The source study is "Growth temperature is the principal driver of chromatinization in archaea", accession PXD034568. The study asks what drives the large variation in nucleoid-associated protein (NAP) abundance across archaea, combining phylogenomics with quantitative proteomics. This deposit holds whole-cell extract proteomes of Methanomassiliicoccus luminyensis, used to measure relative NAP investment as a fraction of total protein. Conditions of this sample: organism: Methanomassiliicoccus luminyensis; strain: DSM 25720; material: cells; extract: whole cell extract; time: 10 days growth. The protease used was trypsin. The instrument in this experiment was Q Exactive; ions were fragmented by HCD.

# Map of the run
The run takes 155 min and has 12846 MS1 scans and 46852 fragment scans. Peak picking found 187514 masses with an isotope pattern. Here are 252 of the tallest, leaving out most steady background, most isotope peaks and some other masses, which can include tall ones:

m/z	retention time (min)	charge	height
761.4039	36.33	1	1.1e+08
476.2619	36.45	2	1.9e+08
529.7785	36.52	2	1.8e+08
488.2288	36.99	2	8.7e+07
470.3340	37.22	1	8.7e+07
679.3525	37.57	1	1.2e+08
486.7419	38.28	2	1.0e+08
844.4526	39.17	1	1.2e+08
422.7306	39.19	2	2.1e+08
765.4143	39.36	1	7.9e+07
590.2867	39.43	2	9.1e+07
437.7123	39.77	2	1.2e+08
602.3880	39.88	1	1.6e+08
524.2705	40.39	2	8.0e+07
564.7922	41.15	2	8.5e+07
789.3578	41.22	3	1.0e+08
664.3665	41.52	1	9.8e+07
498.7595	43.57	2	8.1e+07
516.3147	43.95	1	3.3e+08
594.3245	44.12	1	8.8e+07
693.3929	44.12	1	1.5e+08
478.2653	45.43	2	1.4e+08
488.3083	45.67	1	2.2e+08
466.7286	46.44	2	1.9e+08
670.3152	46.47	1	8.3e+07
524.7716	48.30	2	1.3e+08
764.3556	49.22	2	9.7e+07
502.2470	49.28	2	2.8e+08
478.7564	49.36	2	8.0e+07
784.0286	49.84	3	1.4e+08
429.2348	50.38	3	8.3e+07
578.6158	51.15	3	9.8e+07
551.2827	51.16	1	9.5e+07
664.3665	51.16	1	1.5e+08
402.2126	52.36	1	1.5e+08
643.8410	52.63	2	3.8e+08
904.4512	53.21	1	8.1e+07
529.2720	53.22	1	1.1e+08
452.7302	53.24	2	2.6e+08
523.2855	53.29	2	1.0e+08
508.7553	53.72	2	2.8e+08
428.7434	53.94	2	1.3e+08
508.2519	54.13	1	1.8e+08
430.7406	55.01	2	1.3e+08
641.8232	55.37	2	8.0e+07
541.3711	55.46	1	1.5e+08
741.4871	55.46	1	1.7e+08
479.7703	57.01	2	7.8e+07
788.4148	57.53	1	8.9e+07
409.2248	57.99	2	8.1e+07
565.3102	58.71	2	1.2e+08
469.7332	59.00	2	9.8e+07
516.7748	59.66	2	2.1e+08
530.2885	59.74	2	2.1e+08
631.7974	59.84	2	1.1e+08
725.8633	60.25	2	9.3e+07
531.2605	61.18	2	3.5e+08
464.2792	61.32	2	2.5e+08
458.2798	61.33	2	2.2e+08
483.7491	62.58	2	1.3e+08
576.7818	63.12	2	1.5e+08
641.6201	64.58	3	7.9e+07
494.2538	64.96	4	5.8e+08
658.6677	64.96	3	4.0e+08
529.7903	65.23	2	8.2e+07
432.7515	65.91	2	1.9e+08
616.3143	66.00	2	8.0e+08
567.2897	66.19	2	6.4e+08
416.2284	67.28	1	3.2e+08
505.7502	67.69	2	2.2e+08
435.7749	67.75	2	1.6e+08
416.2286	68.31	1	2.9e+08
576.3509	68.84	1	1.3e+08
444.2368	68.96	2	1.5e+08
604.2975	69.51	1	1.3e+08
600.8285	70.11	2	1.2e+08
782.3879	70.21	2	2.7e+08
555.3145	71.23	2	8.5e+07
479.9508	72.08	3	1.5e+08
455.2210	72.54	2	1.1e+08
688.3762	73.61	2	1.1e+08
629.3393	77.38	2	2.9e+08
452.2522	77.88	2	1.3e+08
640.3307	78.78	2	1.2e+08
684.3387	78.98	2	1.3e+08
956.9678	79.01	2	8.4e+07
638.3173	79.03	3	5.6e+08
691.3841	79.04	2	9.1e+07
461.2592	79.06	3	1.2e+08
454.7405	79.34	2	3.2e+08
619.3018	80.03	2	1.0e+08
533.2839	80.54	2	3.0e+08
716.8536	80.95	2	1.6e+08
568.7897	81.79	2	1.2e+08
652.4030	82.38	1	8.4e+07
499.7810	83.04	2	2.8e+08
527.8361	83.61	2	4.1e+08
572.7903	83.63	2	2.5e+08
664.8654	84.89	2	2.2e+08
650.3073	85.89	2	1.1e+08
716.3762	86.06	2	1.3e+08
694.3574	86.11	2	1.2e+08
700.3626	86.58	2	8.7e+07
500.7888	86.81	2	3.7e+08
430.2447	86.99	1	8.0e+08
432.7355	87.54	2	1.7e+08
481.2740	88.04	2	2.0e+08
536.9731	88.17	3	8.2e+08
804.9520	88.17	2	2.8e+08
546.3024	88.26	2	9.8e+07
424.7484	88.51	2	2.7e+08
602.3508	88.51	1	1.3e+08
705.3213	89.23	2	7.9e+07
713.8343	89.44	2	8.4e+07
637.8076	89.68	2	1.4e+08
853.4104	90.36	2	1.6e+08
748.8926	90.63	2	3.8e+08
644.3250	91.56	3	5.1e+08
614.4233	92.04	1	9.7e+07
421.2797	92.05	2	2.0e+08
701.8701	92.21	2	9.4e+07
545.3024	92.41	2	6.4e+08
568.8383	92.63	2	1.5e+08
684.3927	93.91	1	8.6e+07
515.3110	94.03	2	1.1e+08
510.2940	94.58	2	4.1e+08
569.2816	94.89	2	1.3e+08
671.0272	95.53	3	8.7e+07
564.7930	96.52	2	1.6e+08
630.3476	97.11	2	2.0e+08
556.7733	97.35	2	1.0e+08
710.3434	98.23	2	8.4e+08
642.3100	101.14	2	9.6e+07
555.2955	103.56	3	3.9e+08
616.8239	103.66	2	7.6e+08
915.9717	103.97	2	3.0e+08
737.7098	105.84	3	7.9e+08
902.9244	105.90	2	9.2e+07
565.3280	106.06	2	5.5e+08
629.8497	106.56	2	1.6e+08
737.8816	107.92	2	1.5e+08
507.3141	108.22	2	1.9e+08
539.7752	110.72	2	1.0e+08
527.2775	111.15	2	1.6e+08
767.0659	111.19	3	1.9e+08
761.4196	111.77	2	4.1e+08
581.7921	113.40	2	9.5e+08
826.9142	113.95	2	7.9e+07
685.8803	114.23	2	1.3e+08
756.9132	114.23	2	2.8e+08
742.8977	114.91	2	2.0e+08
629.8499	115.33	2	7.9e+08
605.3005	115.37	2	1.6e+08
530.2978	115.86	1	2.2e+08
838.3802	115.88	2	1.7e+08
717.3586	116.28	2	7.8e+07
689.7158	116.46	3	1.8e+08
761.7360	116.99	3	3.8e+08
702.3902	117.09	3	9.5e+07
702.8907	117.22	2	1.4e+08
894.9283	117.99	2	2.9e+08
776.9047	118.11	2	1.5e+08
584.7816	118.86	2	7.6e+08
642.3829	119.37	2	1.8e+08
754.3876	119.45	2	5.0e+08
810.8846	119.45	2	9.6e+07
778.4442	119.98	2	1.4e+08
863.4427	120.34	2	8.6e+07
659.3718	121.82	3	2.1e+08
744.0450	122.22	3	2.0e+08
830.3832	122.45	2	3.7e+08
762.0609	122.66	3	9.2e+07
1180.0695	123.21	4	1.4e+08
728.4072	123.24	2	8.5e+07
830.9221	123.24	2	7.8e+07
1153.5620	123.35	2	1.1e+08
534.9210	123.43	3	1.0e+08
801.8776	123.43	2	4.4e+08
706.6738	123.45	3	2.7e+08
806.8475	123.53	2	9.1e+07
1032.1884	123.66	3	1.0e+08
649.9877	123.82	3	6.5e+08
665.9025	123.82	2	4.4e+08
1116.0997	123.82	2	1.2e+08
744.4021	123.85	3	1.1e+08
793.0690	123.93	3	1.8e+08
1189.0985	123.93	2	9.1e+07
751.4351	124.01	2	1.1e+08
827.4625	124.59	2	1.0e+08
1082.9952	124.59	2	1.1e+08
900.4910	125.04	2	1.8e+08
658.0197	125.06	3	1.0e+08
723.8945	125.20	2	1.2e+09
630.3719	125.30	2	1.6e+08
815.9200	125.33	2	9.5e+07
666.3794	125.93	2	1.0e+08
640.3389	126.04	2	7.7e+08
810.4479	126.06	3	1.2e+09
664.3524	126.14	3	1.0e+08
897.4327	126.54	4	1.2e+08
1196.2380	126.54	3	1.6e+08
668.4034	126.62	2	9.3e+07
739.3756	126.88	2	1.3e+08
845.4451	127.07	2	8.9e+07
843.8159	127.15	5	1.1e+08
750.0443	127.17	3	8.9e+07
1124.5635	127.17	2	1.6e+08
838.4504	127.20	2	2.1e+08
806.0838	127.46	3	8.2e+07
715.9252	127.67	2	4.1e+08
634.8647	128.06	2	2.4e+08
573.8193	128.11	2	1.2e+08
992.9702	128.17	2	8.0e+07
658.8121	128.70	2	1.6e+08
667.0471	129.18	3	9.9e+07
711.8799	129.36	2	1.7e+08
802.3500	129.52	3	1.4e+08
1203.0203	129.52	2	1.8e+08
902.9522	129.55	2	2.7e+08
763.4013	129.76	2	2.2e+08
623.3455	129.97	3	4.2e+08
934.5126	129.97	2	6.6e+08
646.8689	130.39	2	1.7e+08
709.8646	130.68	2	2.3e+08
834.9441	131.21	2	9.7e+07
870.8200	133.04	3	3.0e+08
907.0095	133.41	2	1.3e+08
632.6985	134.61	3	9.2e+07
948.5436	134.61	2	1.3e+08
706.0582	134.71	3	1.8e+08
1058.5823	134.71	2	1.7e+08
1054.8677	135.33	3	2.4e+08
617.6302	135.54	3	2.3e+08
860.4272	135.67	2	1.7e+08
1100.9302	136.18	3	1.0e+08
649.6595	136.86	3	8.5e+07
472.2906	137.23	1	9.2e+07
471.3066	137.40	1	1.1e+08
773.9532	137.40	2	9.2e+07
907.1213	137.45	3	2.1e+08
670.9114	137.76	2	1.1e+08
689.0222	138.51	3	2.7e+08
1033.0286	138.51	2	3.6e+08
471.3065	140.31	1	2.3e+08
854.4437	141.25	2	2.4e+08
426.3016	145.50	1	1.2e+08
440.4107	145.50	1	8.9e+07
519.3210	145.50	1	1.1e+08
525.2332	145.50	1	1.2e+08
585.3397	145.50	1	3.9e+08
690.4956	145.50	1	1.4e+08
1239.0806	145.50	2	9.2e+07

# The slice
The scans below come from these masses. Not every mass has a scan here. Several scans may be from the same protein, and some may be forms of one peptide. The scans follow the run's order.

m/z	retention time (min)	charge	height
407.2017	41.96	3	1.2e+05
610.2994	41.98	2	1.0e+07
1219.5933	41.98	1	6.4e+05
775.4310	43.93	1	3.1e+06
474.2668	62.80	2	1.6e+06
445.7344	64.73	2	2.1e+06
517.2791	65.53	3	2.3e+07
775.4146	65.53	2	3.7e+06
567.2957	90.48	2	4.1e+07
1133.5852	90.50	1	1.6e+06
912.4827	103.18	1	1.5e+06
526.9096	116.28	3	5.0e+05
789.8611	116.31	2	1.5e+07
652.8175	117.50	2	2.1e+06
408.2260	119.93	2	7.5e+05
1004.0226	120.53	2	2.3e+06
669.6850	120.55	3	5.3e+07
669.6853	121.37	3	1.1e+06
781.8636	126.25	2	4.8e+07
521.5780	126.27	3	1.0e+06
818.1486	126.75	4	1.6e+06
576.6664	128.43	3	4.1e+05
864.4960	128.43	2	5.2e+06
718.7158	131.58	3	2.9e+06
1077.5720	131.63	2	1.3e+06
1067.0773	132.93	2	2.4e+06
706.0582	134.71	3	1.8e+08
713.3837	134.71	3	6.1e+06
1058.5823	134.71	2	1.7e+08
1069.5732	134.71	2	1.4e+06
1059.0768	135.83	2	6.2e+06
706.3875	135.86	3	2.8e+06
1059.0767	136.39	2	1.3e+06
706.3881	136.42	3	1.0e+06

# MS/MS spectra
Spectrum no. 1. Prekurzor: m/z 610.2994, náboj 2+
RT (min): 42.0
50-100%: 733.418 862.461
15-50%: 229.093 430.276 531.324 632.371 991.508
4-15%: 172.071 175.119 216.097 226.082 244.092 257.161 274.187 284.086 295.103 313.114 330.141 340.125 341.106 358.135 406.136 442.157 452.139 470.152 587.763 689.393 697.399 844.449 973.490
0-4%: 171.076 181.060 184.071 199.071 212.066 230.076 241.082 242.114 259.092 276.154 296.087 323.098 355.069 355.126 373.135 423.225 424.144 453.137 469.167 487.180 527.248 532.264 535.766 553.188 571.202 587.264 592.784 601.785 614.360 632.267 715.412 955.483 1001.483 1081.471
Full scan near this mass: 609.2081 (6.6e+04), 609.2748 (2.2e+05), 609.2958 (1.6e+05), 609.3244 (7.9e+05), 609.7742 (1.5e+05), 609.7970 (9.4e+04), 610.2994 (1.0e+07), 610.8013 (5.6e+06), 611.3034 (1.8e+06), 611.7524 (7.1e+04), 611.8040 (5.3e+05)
Top hit: GGNEETTTGVVR
Est. probability: 0.99
Protein: Adenosylhomocysteinase (ahcY, R9T4M0, Methanomassiliicoccus intestinalis)
Peak labels:
* 172.071 = internal GN
* 175.119 = y1
* 212.066 = b3-NH3
* 216.097 = internal NE-CO
* 226.082 = internal NE-H2O
* 229.093 = b3
* 241.082 = internal EE-H2O
* 244.092 = internal NE
* 257.161 = y2-NH3
* 259.092 = internal EE
* 274.187 = y2
* 330.141 = a4
* 340.125 = b4-H2O
* 341.106 = b4-NH3
* 355.126 = internal NEE-H2O
* 358.135 = b4
* 373.135 = internal NEE
* 423.225 = y8-NH3^2+
* 430.276 = y4
* 469.167 = b5-H2O
* 470.152 = b5-NH3
* 487.180 = b5
* 531.324 = y5
* 571.202 = b6-NH3
* 601.785 = precursor-NH3^2+
* 614.360 = y6-H2O
* 632.371 = y6
* 715.412 = y7-H2O
* 733.418 = y7
* 844.449 = y8-H2O
* 862.461 = y8
* 973.490 = y9-H2O
* 991.508 = y9

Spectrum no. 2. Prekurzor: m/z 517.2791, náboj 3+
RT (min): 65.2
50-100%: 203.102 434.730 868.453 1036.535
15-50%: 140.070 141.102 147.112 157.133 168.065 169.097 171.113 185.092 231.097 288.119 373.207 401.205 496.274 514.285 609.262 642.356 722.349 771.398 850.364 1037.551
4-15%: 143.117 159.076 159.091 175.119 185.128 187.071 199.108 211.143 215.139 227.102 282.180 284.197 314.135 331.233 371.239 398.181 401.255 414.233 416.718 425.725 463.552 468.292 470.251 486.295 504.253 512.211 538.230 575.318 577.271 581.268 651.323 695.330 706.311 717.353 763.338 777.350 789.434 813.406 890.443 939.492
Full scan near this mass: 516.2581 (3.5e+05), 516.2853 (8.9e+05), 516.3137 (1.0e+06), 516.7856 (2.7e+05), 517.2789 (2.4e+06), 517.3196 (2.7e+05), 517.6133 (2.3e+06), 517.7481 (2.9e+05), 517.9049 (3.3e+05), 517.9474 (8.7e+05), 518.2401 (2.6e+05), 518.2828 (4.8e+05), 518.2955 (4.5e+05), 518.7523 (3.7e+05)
Top hit: TEGIIPAPESSHAIK
Est. probability: 0.99
Protein: Tryptophan synthase beta chain (trpB, R9T513, Methanomassiliicoccus intestinalis)
Peak labels:
* 141.102 = internal PA-CO
* 143.117 = internal GI-CO
* 147.112 = y1
* 157.133 = internal AI-CO
* 159.076 = internal EG-CO
* 169.097 = internal PA
* 171.113 = internal GI
* 185.128 = internal AI
* 187.071 = internal EG
* 199.108 = internal PE-CO
* 203.102 = a2
* 211.143 = internal IP
* 227.102 = internal PE
* 231.097 = b2
* 282.180 = internal IPA
* 284.197 = internal GII
* 288.119 = b3
* 314.135 = internal PES
* 331.233 = y3
* 373.207 = a4
* 401.205 = b4
* 425.725 = y8-H2O^2+
* 434.730 = y8^2+
* 468.292 = y4
* 470.251 = y9^2+
* 486.295 = a5
* 496.274 = b5-H2O
* 514.285 = b5
* 575.318 = y11^2+
* 609.262 = internal PESSHA
* 642.356 = y6
* 771.398 = y7
* 868.453 = y8
* 939.492 = y9
* 1036.535 = y10

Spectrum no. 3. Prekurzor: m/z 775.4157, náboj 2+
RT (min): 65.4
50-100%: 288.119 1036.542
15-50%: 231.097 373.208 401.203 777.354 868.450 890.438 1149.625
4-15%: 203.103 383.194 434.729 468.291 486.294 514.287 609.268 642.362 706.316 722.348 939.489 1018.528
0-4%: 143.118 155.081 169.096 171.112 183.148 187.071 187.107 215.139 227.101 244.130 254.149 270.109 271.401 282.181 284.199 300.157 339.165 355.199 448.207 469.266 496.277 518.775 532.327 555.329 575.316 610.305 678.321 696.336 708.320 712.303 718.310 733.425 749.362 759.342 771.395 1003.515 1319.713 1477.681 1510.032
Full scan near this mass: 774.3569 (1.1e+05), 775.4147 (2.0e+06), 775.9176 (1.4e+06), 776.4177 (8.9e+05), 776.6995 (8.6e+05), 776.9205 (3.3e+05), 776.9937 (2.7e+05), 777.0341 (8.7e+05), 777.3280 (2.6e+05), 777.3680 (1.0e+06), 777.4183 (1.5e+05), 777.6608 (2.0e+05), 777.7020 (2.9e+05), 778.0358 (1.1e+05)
The same neutral mass as scan 2, in a different charge state and at about the same time. The peaks in common include that scan's y4, y6, y7, y8, y8^2+, y9, y10 and y11^2+.
Top hit: TEGIIPAPESSHAIK
Est. probability: 0.99
Protein: Tryptophan synthase beta chain (trpB, R9T513, Methanomassiliicoccus intestinalis)
Peak labels:
* 143.118 = internal GI-CO
* 169.096 = internal PA
* 171.112 = internal GI
* 187.071 = internal EG
* 203.103 = a2
* 227.101 = internal PE
* 231.097 = b2
* 270.109 = b3-H2O
* 282.181 = internal IPA
* 284.199 = internal GII
* 288.119 = b3
* 300.157 = internal EGI
* 373.208 = a4
* 383.194 = b4-H2O
* 401.203 = b4
* 434.729 = y8^2+
* 468.291 = y4
* 486.294 = a5
* 496.277 = b5-H2O
* 514.287 = b5
* 518.775 = y10^2+
* 555.329 = y5
* 575.316 = y11^2+
* 610.305 = b12^2+
* 642.362 = y6
* 771.395 = y7
* 868.450 = y8
* 939.489 = y9
* 1018.528 = y10-H2O
* 1036.542 = y10
* 1149.625 = y11

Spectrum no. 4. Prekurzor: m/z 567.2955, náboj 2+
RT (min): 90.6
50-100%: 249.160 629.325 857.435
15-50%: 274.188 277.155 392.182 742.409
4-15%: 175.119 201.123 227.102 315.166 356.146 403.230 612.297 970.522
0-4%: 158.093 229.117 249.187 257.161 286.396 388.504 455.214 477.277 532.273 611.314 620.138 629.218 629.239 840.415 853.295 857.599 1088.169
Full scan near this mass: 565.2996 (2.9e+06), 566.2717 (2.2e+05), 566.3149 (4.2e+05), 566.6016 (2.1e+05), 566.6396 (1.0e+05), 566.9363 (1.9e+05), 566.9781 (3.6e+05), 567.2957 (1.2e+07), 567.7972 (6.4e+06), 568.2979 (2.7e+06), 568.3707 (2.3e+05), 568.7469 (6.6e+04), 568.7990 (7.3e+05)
Top hit: YIDIPEEVR
Est. probability: 0.99
Protein: Tryptophan synthase beta chain (trpB, R9T513, Methanomassiliicoccus intestinalis)
Peak labels:
* 158.093 = y1-NH3
* 175.119 = y1
* 201.123 = internal ID-CO
* 227.102 = internal PE
* 229.117 = internal ID
* 249.160 = a2
* 257.161 = y2-NH3
* 274.188 = y2
* 277.155 = b2
* 315.166 = y5^2+
* 356.146 = internal PEE
* 392.182 = b3
* 403.230 = y3
* 455.214 = internal DIPE
* 532.273 = y4
* 611.314 = y5-H2O
* 612.297 = y5-NH3
* 629.325 = y5
* 742.409 = y6
* 840.415 = y7-NH3
* 857.435 = y7
* 970.522 = y8

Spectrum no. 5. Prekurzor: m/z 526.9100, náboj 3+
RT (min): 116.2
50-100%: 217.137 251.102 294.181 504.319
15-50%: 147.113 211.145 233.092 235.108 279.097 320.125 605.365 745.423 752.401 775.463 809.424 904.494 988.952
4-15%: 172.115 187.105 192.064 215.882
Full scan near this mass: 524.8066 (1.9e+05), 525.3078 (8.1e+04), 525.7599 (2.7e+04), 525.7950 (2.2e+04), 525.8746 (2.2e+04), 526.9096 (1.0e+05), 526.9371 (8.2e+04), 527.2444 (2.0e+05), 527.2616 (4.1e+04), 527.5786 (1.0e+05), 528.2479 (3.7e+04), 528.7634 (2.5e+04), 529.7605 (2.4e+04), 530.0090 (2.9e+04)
Top hit: YDFGDTAGM[+15.9949]TPLFK
Est. probability: 0.99
Protein: Tryptophan synthase beta chain (trpB, R9T513, Methanomassiliicoccus intestinalis)
Peak labels:
* 147.113 = y1
* 211.145 = internal PL
* 251.102 = a2
* 279.097 = b2
* 294.181 = y2
* 320.125 = internal DFG
* 504.319 = y4
* 605.365 = y5
* 745.423 = y7-CH4SO
* 752.401 = y6
* 809.424 = y7

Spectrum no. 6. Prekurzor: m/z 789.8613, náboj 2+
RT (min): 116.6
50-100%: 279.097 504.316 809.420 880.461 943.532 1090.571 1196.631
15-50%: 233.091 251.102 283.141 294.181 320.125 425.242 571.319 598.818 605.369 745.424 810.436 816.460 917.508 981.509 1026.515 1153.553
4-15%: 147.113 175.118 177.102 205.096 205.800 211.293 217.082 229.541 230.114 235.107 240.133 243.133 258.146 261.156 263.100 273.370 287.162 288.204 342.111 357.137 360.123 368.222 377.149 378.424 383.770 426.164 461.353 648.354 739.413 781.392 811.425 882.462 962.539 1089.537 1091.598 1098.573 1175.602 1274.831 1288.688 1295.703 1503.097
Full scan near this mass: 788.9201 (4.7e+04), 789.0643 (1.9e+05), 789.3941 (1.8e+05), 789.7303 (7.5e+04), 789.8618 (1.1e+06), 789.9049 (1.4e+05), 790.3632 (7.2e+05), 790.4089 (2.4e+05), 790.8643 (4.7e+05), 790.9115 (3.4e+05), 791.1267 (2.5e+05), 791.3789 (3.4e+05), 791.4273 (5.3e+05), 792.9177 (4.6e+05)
Same neutral mass as scan 5, in a different charge state and at about the same time. The peaks in common include scan 5's b2, y1, y2, y4, y5 and y7.
Top hit: YDFGDTAGM[+15.9949]TPLFK
Est. probability: 0.99
Protein: Tryptophan synthase beta chain (trpB, R9T513, Methanomassiliicoccus intestinalis)
Peak labels:
* 147.113 = y1
* 230.114 = internal TAG
* 251.102 = a2
* 279.097 = b2
* 294.181 = y2
* 320.125 = internal DFG
* 377.149 = internal TAGM[+15.9949]
* 426.164 = b3
* 504.316 = y4
* 605.369 = y5
* 745.424 = y7-CH4SO
* 809.420 = y7
* 816.460 = y8-CH4SO
* 880.461 = y8
* 917.508 = y9-CH4SO
* 981.509 = y9
* 1153.553 = y11

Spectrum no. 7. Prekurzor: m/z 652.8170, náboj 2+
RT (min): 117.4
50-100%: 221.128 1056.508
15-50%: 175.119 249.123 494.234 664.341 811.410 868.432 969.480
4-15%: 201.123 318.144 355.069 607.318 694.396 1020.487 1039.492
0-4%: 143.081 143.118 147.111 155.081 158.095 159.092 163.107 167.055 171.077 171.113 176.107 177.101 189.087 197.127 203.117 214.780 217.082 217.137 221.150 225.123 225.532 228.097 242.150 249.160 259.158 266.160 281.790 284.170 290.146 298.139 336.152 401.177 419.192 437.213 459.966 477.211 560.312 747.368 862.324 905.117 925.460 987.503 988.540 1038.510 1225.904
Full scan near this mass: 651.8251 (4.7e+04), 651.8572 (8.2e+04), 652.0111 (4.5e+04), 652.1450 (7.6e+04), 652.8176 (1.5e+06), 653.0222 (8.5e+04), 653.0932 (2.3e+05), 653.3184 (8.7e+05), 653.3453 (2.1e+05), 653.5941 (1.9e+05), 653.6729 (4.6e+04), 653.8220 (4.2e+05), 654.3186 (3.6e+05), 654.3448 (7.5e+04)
Top hit: TFSTGFGIGFDR
Est. probability: 0.99
Protein: Histidine--tRNA ligase (hisS, U5Q1Z9, Methanomassiliicoccus intestinalis)
Peak labels:
* 143.118 = internal GI-CO
* 158.095 = y1-NH3
* 171.077 = internal ST-H2O
* 171.113 = internal GI
* 175.119 = y1
* 189.087 = internal ST
* 221.128 = a2
* 249.123 = b2
* 290.146 = y2
* 318.144 = b3-H2O
* 336.152 = b3
* 419.192 = b4-H2O
* 437.213 = y3
* 477.211 = y4-NH3
* 494.234 = y4
* 607.318 = y5
* 664.341 = y6
* 969.480 = y9
* 1038.510 = y10-H2O
* 1039.492 = y10-NH3
* 1056.508 = y10

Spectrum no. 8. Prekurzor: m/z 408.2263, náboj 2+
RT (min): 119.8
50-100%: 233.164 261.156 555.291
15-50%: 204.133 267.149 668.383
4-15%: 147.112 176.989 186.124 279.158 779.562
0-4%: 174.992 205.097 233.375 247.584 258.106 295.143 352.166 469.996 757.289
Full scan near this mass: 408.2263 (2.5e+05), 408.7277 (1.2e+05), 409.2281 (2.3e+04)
Top hit: FLFFGGK
Est. probability: 0.95
Protein: Arsenite efflux ATP-binding protein ArsA (MMINT_10620, R9T5Z1, Methanomassiliicoccus intestinalis)
Peak labels:
* 147.112 = y1
* 186.124 = y2-H2O
* 204.133 = y2
* 205.097 = internal FG
* 233.164 = a2
* 261.156 = b2
* 267.149 = internal FF-CO
* 295.143 = internal FF
* 352.166 = internal FFG
* 555.291 = b4
* 668.383 = y6

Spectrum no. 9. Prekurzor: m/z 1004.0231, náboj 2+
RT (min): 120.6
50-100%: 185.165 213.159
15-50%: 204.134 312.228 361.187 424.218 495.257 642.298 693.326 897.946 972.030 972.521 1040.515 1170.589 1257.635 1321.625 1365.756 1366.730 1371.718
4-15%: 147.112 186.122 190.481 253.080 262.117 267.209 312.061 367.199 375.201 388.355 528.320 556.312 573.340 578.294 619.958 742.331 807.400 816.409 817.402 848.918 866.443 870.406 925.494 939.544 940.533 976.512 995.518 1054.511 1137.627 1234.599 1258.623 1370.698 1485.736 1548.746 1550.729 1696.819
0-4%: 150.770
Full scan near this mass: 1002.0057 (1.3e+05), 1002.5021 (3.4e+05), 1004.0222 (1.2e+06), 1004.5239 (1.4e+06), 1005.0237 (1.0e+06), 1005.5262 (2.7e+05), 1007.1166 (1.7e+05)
Top hit: VIVFNLSGHGLLDMGGYSK
Est. probability: 0.99
Protein: Tryptophan synthase beta chain (trpB, R9T513, Methanomassiliicoccus intestinalis)
Peak labels:
* 147.112 = y1
* 185.165 = a2
* 213.159 = b2
* 262.117 = internal FN
* 312.228 = b3
* 361.187 = internal VFN
* 375.201 = internal FNL
* 556.312 = b5-NH3
* 573.340 = b5
* 642.298 = y6
* 870.406 = y8
* 897.946 = y17^2+
* 995.518 = precursor-NH3^2+
* 1040.515 = y10
* 1137.627 = b11
* 1234.599 = y12
* 1321.625 = y13
* 1365.756 = b13
* 1548.746 = y15

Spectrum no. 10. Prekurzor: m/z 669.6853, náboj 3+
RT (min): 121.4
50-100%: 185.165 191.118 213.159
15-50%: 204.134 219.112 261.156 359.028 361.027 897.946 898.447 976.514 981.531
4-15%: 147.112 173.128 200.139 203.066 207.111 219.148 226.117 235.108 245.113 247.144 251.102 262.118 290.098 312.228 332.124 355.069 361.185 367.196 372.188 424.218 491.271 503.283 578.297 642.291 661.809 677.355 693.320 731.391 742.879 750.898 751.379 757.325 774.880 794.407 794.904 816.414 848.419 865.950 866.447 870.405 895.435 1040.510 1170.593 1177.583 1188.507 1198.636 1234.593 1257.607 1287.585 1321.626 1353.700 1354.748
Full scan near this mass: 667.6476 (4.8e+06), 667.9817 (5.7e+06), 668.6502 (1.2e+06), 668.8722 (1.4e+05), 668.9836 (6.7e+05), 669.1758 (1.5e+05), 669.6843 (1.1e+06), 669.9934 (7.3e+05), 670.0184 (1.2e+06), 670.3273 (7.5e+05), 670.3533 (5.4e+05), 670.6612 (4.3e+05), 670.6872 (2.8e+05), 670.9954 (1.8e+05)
Same neutral mass as scan 9, in a different charge state. The peaks in common include that scan's b3, y1, y6, y8, y10, y12, y13 and y17^2+.
Top hit: VIVFNLSGHGLLDMGGYSK
Est. probability: 0.99
Protein: Tryptophan synthase beta chain (trpB, R9T513, Methanomassiliicoccus intestinalis)
Peak labels:
* 147.112 = y1
* 185.165 = a2
* 213.159 = b2
* 312.228 = b3
* 361.185 = internal VFN
* 372.188 = internal NLSG
* 642.291 = y6
* 757.325 = y7
* 774.880 = y15^2+
* 848.419 = y16^2+
* 870.405 = y8
* 897.946 = y17^2+
* 898.447 = y17^2+ iso1
* 1040.510 = y10
* 1177.583 = y11
* 1234.593 = y12
* 1321.626 = y13

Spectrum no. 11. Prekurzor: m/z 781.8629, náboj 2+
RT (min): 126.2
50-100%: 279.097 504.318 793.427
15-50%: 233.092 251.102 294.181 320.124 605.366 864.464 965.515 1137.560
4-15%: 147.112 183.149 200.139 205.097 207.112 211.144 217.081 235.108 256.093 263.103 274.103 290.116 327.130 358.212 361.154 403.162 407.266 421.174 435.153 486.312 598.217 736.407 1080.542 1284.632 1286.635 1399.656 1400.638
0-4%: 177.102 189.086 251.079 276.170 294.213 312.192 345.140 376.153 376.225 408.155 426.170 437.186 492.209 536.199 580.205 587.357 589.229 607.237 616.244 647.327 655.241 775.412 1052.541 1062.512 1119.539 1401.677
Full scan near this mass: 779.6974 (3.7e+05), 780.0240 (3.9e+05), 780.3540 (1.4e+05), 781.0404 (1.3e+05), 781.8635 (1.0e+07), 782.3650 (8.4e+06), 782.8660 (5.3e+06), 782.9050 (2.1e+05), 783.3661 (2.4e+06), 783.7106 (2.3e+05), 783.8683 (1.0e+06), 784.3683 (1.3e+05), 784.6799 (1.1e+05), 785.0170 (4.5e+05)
Compared with scan 6, this peptide measures about 16.00 Da lighter. Recurring here: scan 6's b2, b3, y1, y2, y4 and y5. Moved by the same mass: that scan's y7 to 793.427, y8 to 864.464, y9 to 965.515, y11 to 1137.560.
Top hit: YDFGDTAGMTPLFK
Est. probability: 0.99
Protein: Tryptophan synthase beta chain (trpB, R9T513, Methanomassiliicoccus intestinalis)
Peak labels:
* 147.112 = y1
* 177.102 = internal FG-CO
* 183.149 = internal PL-CO
* 189.086 = internal DT-CO
* 205.097 = internal FG
* 211.144 = internal PL
* 217.081 = internal DT
* 235.108 = internal DF-CO
* 251.102 = a2
* 256.093 = internal GDT-H2O
* 263.103 = internal DF
* 274.103 = internal GDT
* 276.170 = y2-H2O
* 279.097 = b2
* 290.116 = internal GMT
* 294.181 = y2
* 312.192 = internal TPL
* 320.124 = internal DFG
* 345.140 = internal GDTA
* 358.212 = internal PLF
* 361.154 = internal TAGM
* 407.266 = y3
* 408.155 = b3-H2O
* 421.174 = internal FGDT
* 426.170 = b3
* 435.153 = internal DFGD
* 504.318 = y4
* 580.205 = b5-H2O
* 587.357 = y5-H2O
* 598.217 = b5
* 605.366 = y5
* 736.407 = y6
* 775.412 = y7-H2O
* 793.427 = y7
* 864.464 = y8
* 965.515 = y9
* 1080.542 = y10
* 1119.539 = y11-H2O
* 1137.560 = y11
* 1284.632 = y12
* 1399.656 = y13

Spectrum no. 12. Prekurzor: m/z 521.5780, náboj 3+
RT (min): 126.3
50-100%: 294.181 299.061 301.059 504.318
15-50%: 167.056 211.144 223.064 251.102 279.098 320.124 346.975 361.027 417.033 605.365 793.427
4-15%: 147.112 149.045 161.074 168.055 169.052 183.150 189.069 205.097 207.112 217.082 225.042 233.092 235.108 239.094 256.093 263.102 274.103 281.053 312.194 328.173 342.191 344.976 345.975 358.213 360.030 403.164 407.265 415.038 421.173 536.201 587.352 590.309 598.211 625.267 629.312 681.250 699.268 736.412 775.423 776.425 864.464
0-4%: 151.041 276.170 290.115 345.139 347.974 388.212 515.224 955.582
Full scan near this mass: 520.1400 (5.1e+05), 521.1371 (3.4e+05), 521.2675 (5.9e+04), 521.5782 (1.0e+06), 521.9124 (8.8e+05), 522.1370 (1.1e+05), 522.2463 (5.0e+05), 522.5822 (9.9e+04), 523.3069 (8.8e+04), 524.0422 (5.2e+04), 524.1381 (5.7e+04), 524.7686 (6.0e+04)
The same neutral mass as scan 11, in a different charge state and at about the same time. Recurring here: that scan's y1, y2, y3, y4, y5, y6, y7 and y8.
Top hit: YDFGDTAGMTPLFK
Est. probability: 0.99
Protein: Tryptophan synthase beta chain (trpB, R9T513, Methanomassiliicoccus intestinalis)
Peak labels:
* 147.112 = y1
* 251.102 = a2
* 256.093 = internal GDT-H2O
* 274.103 = internal GDT
* 276.170 = y2-H2O
* 279.098 = b2
* 290.115 = internal GMT
* 294.181 = y2
* 312.194 = internal TPL
* 320.124 = internal DFG
* 345.139 = internal GDTA
* 358.213 = internal PLF
* 388.212 = y7-H2O^2+
* 407.265 = y3
* 421.173 = internal FGDT
* 504.318 = y4
* 587.352 = y5-H2O
* 598.211 = b5
* 605.365 = y5
* 681.250 = b6-H2O
* 699.268 = b6
* 736.412 = y6
* 775.423 = y7-H2O
* 776.425 = y7-H2O iso1
* 793.427 = y7
* 864.464 = y8

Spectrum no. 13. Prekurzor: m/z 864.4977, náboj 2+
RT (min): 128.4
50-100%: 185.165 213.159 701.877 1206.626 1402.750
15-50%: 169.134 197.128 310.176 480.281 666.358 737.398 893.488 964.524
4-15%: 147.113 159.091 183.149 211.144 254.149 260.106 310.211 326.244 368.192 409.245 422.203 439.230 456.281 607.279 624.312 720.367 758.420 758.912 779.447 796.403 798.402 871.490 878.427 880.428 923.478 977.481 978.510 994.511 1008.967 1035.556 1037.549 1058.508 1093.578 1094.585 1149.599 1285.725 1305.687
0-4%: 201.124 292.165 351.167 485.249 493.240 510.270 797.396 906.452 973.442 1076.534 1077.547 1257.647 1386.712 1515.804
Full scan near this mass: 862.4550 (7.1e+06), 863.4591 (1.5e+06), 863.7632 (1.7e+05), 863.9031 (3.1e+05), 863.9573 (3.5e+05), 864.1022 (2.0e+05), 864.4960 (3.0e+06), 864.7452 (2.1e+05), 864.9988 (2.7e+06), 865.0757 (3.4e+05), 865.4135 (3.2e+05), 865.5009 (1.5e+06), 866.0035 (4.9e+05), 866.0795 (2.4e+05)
Top hit: VILPVGNAANIWAVYK
Est. probability: 0.99
Protein: Threonine synthase (MMALV_05670, M9SGK0, Methanomethylophilus alvi)
Peak labels:
* 147.113 = y1
* 159.091 = imm(W)
* 169.134 = internal PV-CO
* 183.149 = internal LP-CO
* 185.165 = a2
* 197.128 = internal PV
* 211.144 = internal LP
* 213.159 = b2
* 254.149 = internal PVG
* 292.165 = y2-H2O
* 310.176 = y2
* 310.211 = internal LPV
* 326.244 = b3
* 368.192 = internal PVGN
* 409.245 = y3
* 439.230 = internal PVGNA
* 480.281 = y4
* 485.249 = internal ANIW
* 510.270 = internal PVGNAA
* 666.358 = y5
* 701.877 = y13^2+
* 758.420 = y14^2+
* 779.447 = y6
* 893.488 = y7
* 964.524 = y8
* 1035.556 = y9
* 1149.599 = y10
* 1206.626 = y11
* 1305.687 = y12
* 1402.750 = y13

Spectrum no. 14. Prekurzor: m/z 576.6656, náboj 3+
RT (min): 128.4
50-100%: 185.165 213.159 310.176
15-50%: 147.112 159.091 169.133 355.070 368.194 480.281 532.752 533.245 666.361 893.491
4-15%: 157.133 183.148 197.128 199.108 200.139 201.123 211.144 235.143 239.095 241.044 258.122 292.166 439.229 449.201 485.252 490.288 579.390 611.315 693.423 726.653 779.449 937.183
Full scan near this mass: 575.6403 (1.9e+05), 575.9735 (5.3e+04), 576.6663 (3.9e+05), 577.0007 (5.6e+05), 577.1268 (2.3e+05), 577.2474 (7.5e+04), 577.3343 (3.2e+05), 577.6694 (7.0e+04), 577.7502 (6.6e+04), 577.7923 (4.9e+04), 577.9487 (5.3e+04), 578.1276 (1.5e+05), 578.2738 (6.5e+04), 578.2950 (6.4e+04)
The same neutral mass as scan 13, in a different charge state and at about the same time. The peaks in common include scan 13's b2, y1, y2, y4, y5, y6 and y7.
Top hit: VILPVGNAANIWAVYK
Est. probability: 0.99
Protein: Threonine synthase (MMALV_05670, M9SGK0, Methanomethylophilus alvi)
Peak labels:
* 147.112 = y1
* 159.091 = imm(W)
* 169.133 = internal PV-CO
* 183.148 = internal LP-CO
* 185.165 = a2
* 197.128 = internal PV
* 211.144 = internal LP
* 213.159 = b2
* 258.122 = internal WA
* 292.166 = y2-H2O
* 310.176 = y2
* 368.194 = internal PVGN
* 439.229 = internal PVGNA
* 480.281 = y4
* 485.252 = internal ANIW
* 579.390 = b6
* 666.361 = y5
* 693.423 = b7
* 779.449 = y6
* 893.491 = y7

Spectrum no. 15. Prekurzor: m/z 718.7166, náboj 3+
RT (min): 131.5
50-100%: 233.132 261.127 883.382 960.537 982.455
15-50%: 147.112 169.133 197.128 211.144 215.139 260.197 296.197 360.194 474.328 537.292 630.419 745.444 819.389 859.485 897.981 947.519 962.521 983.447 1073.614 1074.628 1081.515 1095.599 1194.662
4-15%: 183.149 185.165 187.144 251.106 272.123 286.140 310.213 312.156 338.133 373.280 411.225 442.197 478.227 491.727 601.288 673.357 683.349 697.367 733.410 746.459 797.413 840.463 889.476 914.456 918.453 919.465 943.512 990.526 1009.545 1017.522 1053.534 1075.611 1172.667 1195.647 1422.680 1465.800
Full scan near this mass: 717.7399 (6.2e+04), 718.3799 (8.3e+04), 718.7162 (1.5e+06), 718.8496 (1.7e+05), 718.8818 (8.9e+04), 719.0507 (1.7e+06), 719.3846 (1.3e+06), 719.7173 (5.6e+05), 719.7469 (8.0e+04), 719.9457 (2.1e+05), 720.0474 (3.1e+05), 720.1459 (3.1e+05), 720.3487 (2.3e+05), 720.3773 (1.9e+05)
Top hit: M[+15.9949]LVDSLGDIVITNDGVTILK with a sodium ion in place of a proton (+21.982 Da) (unlocalised)
Est. probability: 0.90
Protein: Archaeal chaperonin [group II] (TVG0494466, Q97BE9, Thermoplasma volcanium)
Peak labels:
* 147.112 = y1
* 187.144 = y3^2+
* 197.128 = b2-CH4SO
* 215.139 = internal IT
* 233.132 = a2
* 260.197 = y2
* 261.127 = b2
* 272.123 = internal DGV
* 296.197 = b3-CH4SO
* 360.194 = b3
* 373.280 = y3
* 411.225 = b4-CH4SO
* 474.328 = y4
* 630.419 = y6
* 745.444 = y7
* 840.463 = y16^2+
* 859.485 = y8
* 897.981 = y17^2+
* 918.453 = b9-CH4SO
* 943.512 = y9-NH3
* 947.519 = y18^2+
* 960.537 = y9
* 982.455 = b9
* 1017.522 = b10-CH4SO
* 1073.614 = y10
* 1081.515 = b10

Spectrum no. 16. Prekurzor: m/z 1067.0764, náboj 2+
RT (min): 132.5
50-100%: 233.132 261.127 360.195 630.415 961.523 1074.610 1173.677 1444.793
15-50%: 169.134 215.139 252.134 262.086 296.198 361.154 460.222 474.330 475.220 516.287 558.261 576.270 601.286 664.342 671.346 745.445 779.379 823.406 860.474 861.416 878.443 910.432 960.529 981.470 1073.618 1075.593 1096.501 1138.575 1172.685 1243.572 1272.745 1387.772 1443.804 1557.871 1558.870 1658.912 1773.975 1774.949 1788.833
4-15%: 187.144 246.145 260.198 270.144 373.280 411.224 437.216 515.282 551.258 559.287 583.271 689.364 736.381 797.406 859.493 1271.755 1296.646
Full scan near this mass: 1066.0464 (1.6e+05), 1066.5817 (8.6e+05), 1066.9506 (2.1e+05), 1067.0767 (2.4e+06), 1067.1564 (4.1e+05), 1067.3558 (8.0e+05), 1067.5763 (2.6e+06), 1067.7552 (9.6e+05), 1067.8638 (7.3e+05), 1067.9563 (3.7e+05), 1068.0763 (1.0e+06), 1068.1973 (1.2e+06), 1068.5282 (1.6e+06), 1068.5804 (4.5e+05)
Against scan 15, the neutral mass is about 20.99 Da lighter. The peaks in common include that scan's b2, b3, y2, y3, y4, y6 and y7.
Top hit: M[+15.9949]LVDSLGDIVITN[+0.9840]DGVTILK
Est. probability: 0.98
Protein: Archaeal chaperonin [group II] (TVG0494466, Q97BE9, Thermoplasma volcanium)
Peak labels:
* 233.132 = a2
* 260.198 = y2
* 261.127 = b2
* 296.198 = b3-CH4SO
* 360.195 = b3
* 373.280 = y3
* 411.224 = b4-CH4SO
* 474.330 = y4
* 475.220 = b4
* 630.415 = y6
* 745.445 = y7
* 860.474 = y8
* 961.523 = y9
* 1074.610 = y10
* 1173.677 = y11
* 1658.912 = y16
* 1773.975 = y17

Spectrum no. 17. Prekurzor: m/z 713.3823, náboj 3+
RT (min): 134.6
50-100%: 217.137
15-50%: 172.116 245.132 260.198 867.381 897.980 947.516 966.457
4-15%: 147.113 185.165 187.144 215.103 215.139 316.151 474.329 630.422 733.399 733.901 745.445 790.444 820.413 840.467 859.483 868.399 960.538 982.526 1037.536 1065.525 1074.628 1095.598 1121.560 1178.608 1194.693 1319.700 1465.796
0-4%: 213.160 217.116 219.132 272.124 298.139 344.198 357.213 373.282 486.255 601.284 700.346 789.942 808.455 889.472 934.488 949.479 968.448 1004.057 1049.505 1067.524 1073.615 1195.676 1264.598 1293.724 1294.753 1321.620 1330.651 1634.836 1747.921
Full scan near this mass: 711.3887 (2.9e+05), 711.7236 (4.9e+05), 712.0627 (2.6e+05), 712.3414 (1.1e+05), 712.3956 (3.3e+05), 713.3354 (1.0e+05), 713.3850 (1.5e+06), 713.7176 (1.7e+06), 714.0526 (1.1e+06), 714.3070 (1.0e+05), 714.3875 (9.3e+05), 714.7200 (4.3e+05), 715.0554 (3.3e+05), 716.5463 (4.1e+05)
Against scan 15, the neutral mass is about 16.00 Da lighter. Shared peaks include scan 15's y6, y7, y8, y9, y10, y16^2+, y17^2+ and y18^2+. Shifted by that mass: scan 15's b2 to 245.132, b3 to 344.198, b9 to 966.457, b10 to 1065.525.
Top hit: MLVDSLGDIVITNDGVTILK + a sodium ion in place of a proton (+21.982 Da) (site open)
Est. probability: 0.90
Protein: Archaeal chaperonin [group II] (TVG0494466, Q97BE9, Thermoplasma volcanium)
Peak labels:
* 147.113 = y1
* 185.165 = internal LV-CO
* 187.144 = y3^2+
* 213.160 = internal LV
* 215.103 = internal VD
* 215.139 = internal IT
* 217.137 = a2
* 245.132 = b2
* 260.198 = y2
* 272.124 = internal DGV
* 298.139 = internal DSL-H2O
* 316.151 = internal DSL
* 344.198 = b3
* 373.282 = y3
* 474.329 = y4
* 630.422 = y6
* 745.445 = y7
* 840.467 = y16^2+
* 859.483 = y8
* 889.472 = y17-NH3^2+
* 897.980 = y17^2+
* 947.516 = y18^2+
* 960.538 = y9
* 966.457 = b9
* 1004.057 = y19^2+
* 1037.536 = a10
* 1065.525 = b10
* 1073.615 = y10
* 1178.608 = b11

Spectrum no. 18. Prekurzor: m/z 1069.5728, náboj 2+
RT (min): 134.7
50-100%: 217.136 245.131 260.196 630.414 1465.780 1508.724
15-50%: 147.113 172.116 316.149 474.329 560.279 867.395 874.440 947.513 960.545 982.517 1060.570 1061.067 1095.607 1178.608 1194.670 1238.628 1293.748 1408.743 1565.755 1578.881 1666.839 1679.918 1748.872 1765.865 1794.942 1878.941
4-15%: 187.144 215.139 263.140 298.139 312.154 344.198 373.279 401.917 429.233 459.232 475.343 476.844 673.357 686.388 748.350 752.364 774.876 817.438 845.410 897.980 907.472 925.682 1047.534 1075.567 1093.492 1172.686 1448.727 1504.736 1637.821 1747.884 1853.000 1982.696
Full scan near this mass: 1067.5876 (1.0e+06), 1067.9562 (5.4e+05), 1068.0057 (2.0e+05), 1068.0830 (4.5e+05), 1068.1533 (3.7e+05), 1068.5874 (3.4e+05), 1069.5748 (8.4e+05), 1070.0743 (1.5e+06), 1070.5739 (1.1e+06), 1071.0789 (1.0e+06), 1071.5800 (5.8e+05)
The same neutral mass as scan 17, in a different charge state and at about the same time. A modification may sit on another residue here, which would move the fragments between the two sites. The peaks in common include that scan's b3, y1, y2, y3, y4, y6, y17^2+ and y18^2+.
Top hit: MLVDSLGDIVITNDGVTILK with a sodium ion in place of a proton (+21.982 Da); the site is not settled
Est. probability: 0.90
Protein: Archaeal chaperonin [group II] (TVG0494466, Q97BE9, Thermoplasma volcanium)
Peak labels:
* 147.113 = y1
* 187.144 = internal IT-CO
* 215.139 = internal IT
* 217.136 = a2
* 245.131 = b2
* 260.196 = y2
* 298.139 = internal DSL-H2O
* 316.149 = internal DSL
* 344.198 = b3
* 373.279 = y3
* 459.232 = b4
* 474.329 = y4
* 630.414 = y6
* 897.980 = y17^2+
* 947.513 = y18^2+
* 982.517 = y9
* 1060.570 = precursor-H2O^2+
* 1061.067 = precursor-NH3^2+
* 1095.607 = y10
* 1194.670 = y11
* 1508.724 = b14
* 1565.755 = b15
* 1679.918 = y16
* 1765.865 = b17
* 1794.942 = y17
* 1878.941 = b18

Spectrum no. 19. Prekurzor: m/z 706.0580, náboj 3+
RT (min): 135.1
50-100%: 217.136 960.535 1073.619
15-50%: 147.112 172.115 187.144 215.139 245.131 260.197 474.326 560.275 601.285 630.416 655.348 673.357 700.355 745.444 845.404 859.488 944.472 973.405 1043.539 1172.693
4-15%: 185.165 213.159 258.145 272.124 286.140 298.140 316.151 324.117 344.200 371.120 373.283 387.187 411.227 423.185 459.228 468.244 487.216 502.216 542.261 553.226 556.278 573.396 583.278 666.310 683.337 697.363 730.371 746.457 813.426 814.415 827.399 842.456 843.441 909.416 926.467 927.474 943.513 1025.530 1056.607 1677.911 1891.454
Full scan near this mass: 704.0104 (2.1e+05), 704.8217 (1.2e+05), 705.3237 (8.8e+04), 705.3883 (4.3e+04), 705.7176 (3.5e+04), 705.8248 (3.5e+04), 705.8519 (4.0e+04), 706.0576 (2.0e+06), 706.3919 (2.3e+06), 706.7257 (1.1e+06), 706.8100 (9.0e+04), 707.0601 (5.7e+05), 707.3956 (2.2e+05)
Compared with scan 17, this peptide measures about 21.97 Da lighter. Shared peaks include that scan's y3, y3^2+, y4, y6, y7, y8, y9 and y10. Moved by the same mass: scan 17's b9 to 944.472, b10 to 1043.539.
Top hit: MLVDSLGDIVITNDGVTILK
Est. probability: 0.99
Protein: Archaeal chaperonin [group II] (TVG0494466, Q97BE9, Thermoplasma volcanium)
Peak labels:
* 147.112 = y1
* 185.165 = internal LV-CO
* 187.144 = y3^2+
* 213.159 = internal LV
* 215.139 = internal IT
* 217.136 = a2
* 245.131 = b2
* 258.145 = internal SLG
* 260.197 = y2
* 272.124 = internal DGV
* 286.140 = internal LGD
* 298.140 = internal DSL-H2O
* 316.151 = internal DSL
* 344.200 = b3
* 373.283 = y3
* 459.228 = b4
* 474.326 = y4
* 573.396 = y5
* 630.416 = y6
* 745.444 = y7
* 842.456 = y8-NH3
* 859.488 = y8
* 926.467 = b9-H2O
* 927.474 = b9-H2O iso1
* 943.513 = y9-NH3
* 944.472 = b9
* 960.535 = y9
* 1025.530 = b10-H2O
* 1043.539 = b10
* 1056.607 = y10-NH3
* 1073.619 = y10
* 1172.693 = y11

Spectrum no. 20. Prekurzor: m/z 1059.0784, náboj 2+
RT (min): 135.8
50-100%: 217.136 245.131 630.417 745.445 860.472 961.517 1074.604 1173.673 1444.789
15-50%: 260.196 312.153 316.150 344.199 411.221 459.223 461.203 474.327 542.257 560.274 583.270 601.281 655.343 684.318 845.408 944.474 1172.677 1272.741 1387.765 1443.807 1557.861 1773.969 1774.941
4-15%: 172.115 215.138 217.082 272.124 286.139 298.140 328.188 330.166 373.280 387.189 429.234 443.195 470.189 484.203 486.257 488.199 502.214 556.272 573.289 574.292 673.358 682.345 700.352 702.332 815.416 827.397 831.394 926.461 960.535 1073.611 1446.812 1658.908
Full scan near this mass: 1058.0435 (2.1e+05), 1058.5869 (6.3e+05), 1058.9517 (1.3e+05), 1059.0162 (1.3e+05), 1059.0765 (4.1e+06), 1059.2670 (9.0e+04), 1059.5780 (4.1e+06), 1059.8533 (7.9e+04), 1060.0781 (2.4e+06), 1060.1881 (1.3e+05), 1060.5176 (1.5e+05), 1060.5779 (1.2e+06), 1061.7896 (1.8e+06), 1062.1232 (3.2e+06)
Compared with scan 19, the neutral mass is about 0.99 Da heavier. Shared peaks include scan 19's b3, b4, b9, y2, y3, y4, y6 and y7. Shifted by that mass: that scan's y8 to 860.472, y9 to 961.517, y10 to 1074.604, y11 to 1173.673.
Top hit: MLVDSLGDIVITN[+0.9840]DGVTILK
Est. probability: 0.99
Protein: Archaeal chaperonin [group II] (TVG0494466, Q97BE9, Thermoplasma volcanium)
Peak labels:
* 215.138 = internal IT
* 217.082 = internal TN[+0.9840]
* 217.136 = a2
* 245.131 = b2
* 260.196 = y2
* 272.124 = internal DGV
* 286.139 = internal LGD
* 298.140 = internal DSL-H2O
* 312.153 = internal ITN[+0.9840]-H2O
* 316.150 = internal DSL
* 328.188 = internal LVD
* 330.166 = internal ITN[+0.9840]
* 344.199 = b3
* 373.280 = y3
* 429.234 = internal VITN[+0.9840]
* 459.223 = b4
* 474.327 = y4
* 630.417 = y6
* 745.445 = y7
* 831.394 = b8
* 860.472 = y8
* 926.461 = b9-H2O
* 944.474 = b9
* 961.517 = y9
* 1074.604 = y10
* 1173.673 = y11
* 1658.908 = y16

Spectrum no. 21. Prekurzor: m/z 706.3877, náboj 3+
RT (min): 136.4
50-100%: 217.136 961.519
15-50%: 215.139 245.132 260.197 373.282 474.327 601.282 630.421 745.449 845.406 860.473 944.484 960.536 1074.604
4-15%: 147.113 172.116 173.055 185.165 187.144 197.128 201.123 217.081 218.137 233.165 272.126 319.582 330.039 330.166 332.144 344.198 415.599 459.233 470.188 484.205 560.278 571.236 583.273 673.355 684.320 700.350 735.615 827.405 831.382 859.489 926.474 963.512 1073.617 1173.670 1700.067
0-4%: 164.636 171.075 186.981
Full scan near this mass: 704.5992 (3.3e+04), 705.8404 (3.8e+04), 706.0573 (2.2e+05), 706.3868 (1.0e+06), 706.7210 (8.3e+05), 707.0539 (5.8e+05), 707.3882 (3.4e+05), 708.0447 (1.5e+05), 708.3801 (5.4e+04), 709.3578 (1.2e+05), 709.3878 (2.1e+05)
The same neutral mass as scan 20, at another charge. Shared peaks include that scan's y3, y4, y6, y7, y8, y9, y10 and y11.
Top hit: MLVDSLGDIVITN[+0.9840]DGVTILK
Est. probability: 0.98
Protein: Archaeal chaperonin [group II] (TVG0494466, Q97BE9, Thermoplasma volcanium)
Peak labels:
* 147.113 = y1
* 173.055 = internal GD
* 187.144 = y3^2+
* 197.128 = internal IT-H2O
* 201.123 = internal SL
* 215.139 = internal IT
* 217.081 = internal TN[+0.9840]
* 217.136 = a2
* 218.137 = a2 iso1
* 245.132 = b2
* 260.197 = y2
* 272.126 = internal DGV
* 330.166 = internal ITN[+0.9840]
* 344.198 = b3
* 373.282 = y3
* 459.233 = b4
* 474.327 = y4
* 630.421 = y6
* 745.449 = y7
* 831.382 = b8
* 860.473 = y8
* 926.474 = b9-H2O
* 944.484 = b9
* 961.519 = y9
* 1074.604 = y10
* 1173.670 = y11

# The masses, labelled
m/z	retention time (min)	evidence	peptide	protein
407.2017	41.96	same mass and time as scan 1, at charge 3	GGNEETTTGVVR	ahcY
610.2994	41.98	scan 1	GGNEETTTGVVR	ahcY
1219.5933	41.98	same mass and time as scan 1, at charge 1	GGNEETTTGVVR	ahcY
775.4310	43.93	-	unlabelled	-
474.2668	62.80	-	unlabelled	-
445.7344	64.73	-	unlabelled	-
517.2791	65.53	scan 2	TEGIIPAPESSHAIK	trpB
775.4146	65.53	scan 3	TEGIIPAPESSHAIK	trpB
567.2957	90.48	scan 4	YIDIPEEVR	trpB
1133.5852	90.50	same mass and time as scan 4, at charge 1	YIDIPEEVR	trpB
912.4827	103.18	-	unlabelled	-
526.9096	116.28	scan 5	YDFGDTAGM[+15.9949]TPLFK	trpB
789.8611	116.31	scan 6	YDFGDTAGM[+15.9949]TPLFK	trpB
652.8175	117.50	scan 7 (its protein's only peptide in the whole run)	TFSTGFGIGFDR	hisS (rests on one peptide)
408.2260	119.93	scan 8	FLFFGGK	Arsenite efflux ATP-binding protein ArsA (R9T5Z1)
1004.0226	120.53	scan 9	VIVFNLSGHGLLDMGGYSK	trpB
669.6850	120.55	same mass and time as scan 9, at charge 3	VIVFNLSGHGLLDMGGYSK	trpB
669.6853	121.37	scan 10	VIVFNLSGHGLLDMGGYSK	trpB
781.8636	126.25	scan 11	YDFGDTAGMTPLFK	trpB
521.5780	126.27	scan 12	YDFGDTAGMTPLFK	trpB
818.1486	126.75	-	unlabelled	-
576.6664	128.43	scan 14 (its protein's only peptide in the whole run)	VILPVGNAANIWAVYK	Threonine synthase (M9SGK0) (rests on one peptide)
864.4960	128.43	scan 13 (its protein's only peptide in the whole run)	VILPVGNAANIWAVYK	Threonine synthase (M9SGK0) (rests on one peptide)
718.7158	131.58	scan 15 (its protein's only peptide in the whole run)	M[+15.9949]LVDSLGDIVITNDGVTILK plus a sodium ion in place of a proton (+21.982 Da), site not determined	Archaeal chaperonin [group II] (Q97BE9) (rests on one peptide)
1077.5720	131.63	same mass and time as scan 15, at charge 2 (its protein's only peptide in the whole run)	M[+15.9949]LVDSLGDIVITNDGVTILK plus a sodium ion in place of a proton (+21.982 Da), site not determined	Archaeal chaperonin [group II] (Q97BE9) (rests on one peptide)
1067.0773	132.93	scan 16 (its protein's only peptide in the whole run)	M[+15.9949]LVDSLGDIVITN[+0.9840]DGVTILK	Archaeal chaperonin [group II] (Q97BE9) (rests on one peptide)
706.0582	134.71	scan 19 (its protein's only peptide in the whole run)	MLVDSLGDIVITNDGVTILK	Archaeal chaperonin [group II] (Q97BE9) (rests on one peptide)
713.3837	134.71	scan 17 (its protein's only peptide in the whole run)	MLVDSLGDIVITNDGVTILK plus a sodium ion in place of a proton (+21.982 Da), site not determined	Archaeal chaperonin [group II] (Q97BE9) (rests on one peptide)
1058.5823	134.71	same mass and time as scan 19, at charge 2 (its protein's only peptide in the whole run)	MLVDSLGDIVITNDGVTILK	Archaeal chaperonin [group II] (Q97BE9) (rests on one peptide)
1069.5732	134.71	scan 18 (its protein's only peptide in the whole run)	MLVDSLGDIVITNDGVTILK with a sodium ion in place of a proton (+21.982 Da); the site is not settled	Archaeal chaperonin [group II] (Q97BE9) (rests on one peptide)
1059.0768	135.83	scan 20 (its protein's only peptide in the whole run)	MLVDSLGDIVITN[+0.9840]DGVTILK	Archaeal chaperonin [group II] (Q97BE9) (rests on one peptide)
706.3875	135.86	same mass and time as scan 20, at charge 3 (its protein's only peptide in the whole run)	MLVDSLGDIVITN[+0.9840]DGVTILK	Archaeal chaperonin [group II] (Q97BE9) (rests on one peptide)
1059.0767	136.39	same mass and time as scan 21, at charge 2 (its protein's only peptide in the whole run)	MLVDSLGDIVITN[+0.9840]DGVTILK	Archaeal chaperonin [group II] (Q97BE9) (rests on one peptide)
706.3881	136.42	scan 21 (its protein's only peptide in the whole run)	MLVDSLGDIVITN[+0.9840]DGVTILK	Archaeal chaperonin [group II] (Q97BE9) (rests on one peptide)

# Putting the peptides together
- Scans 2, 3, 4, 5, 6, 9, 10, 11 and 12: 4 peptides of Tryptophan synthase beta chain (trpB, R9T513, Methanomassiliicoccus intestinalis). These scans cover residues 66-74, 311-324, 380-394 and 411-429 of its 435 residues.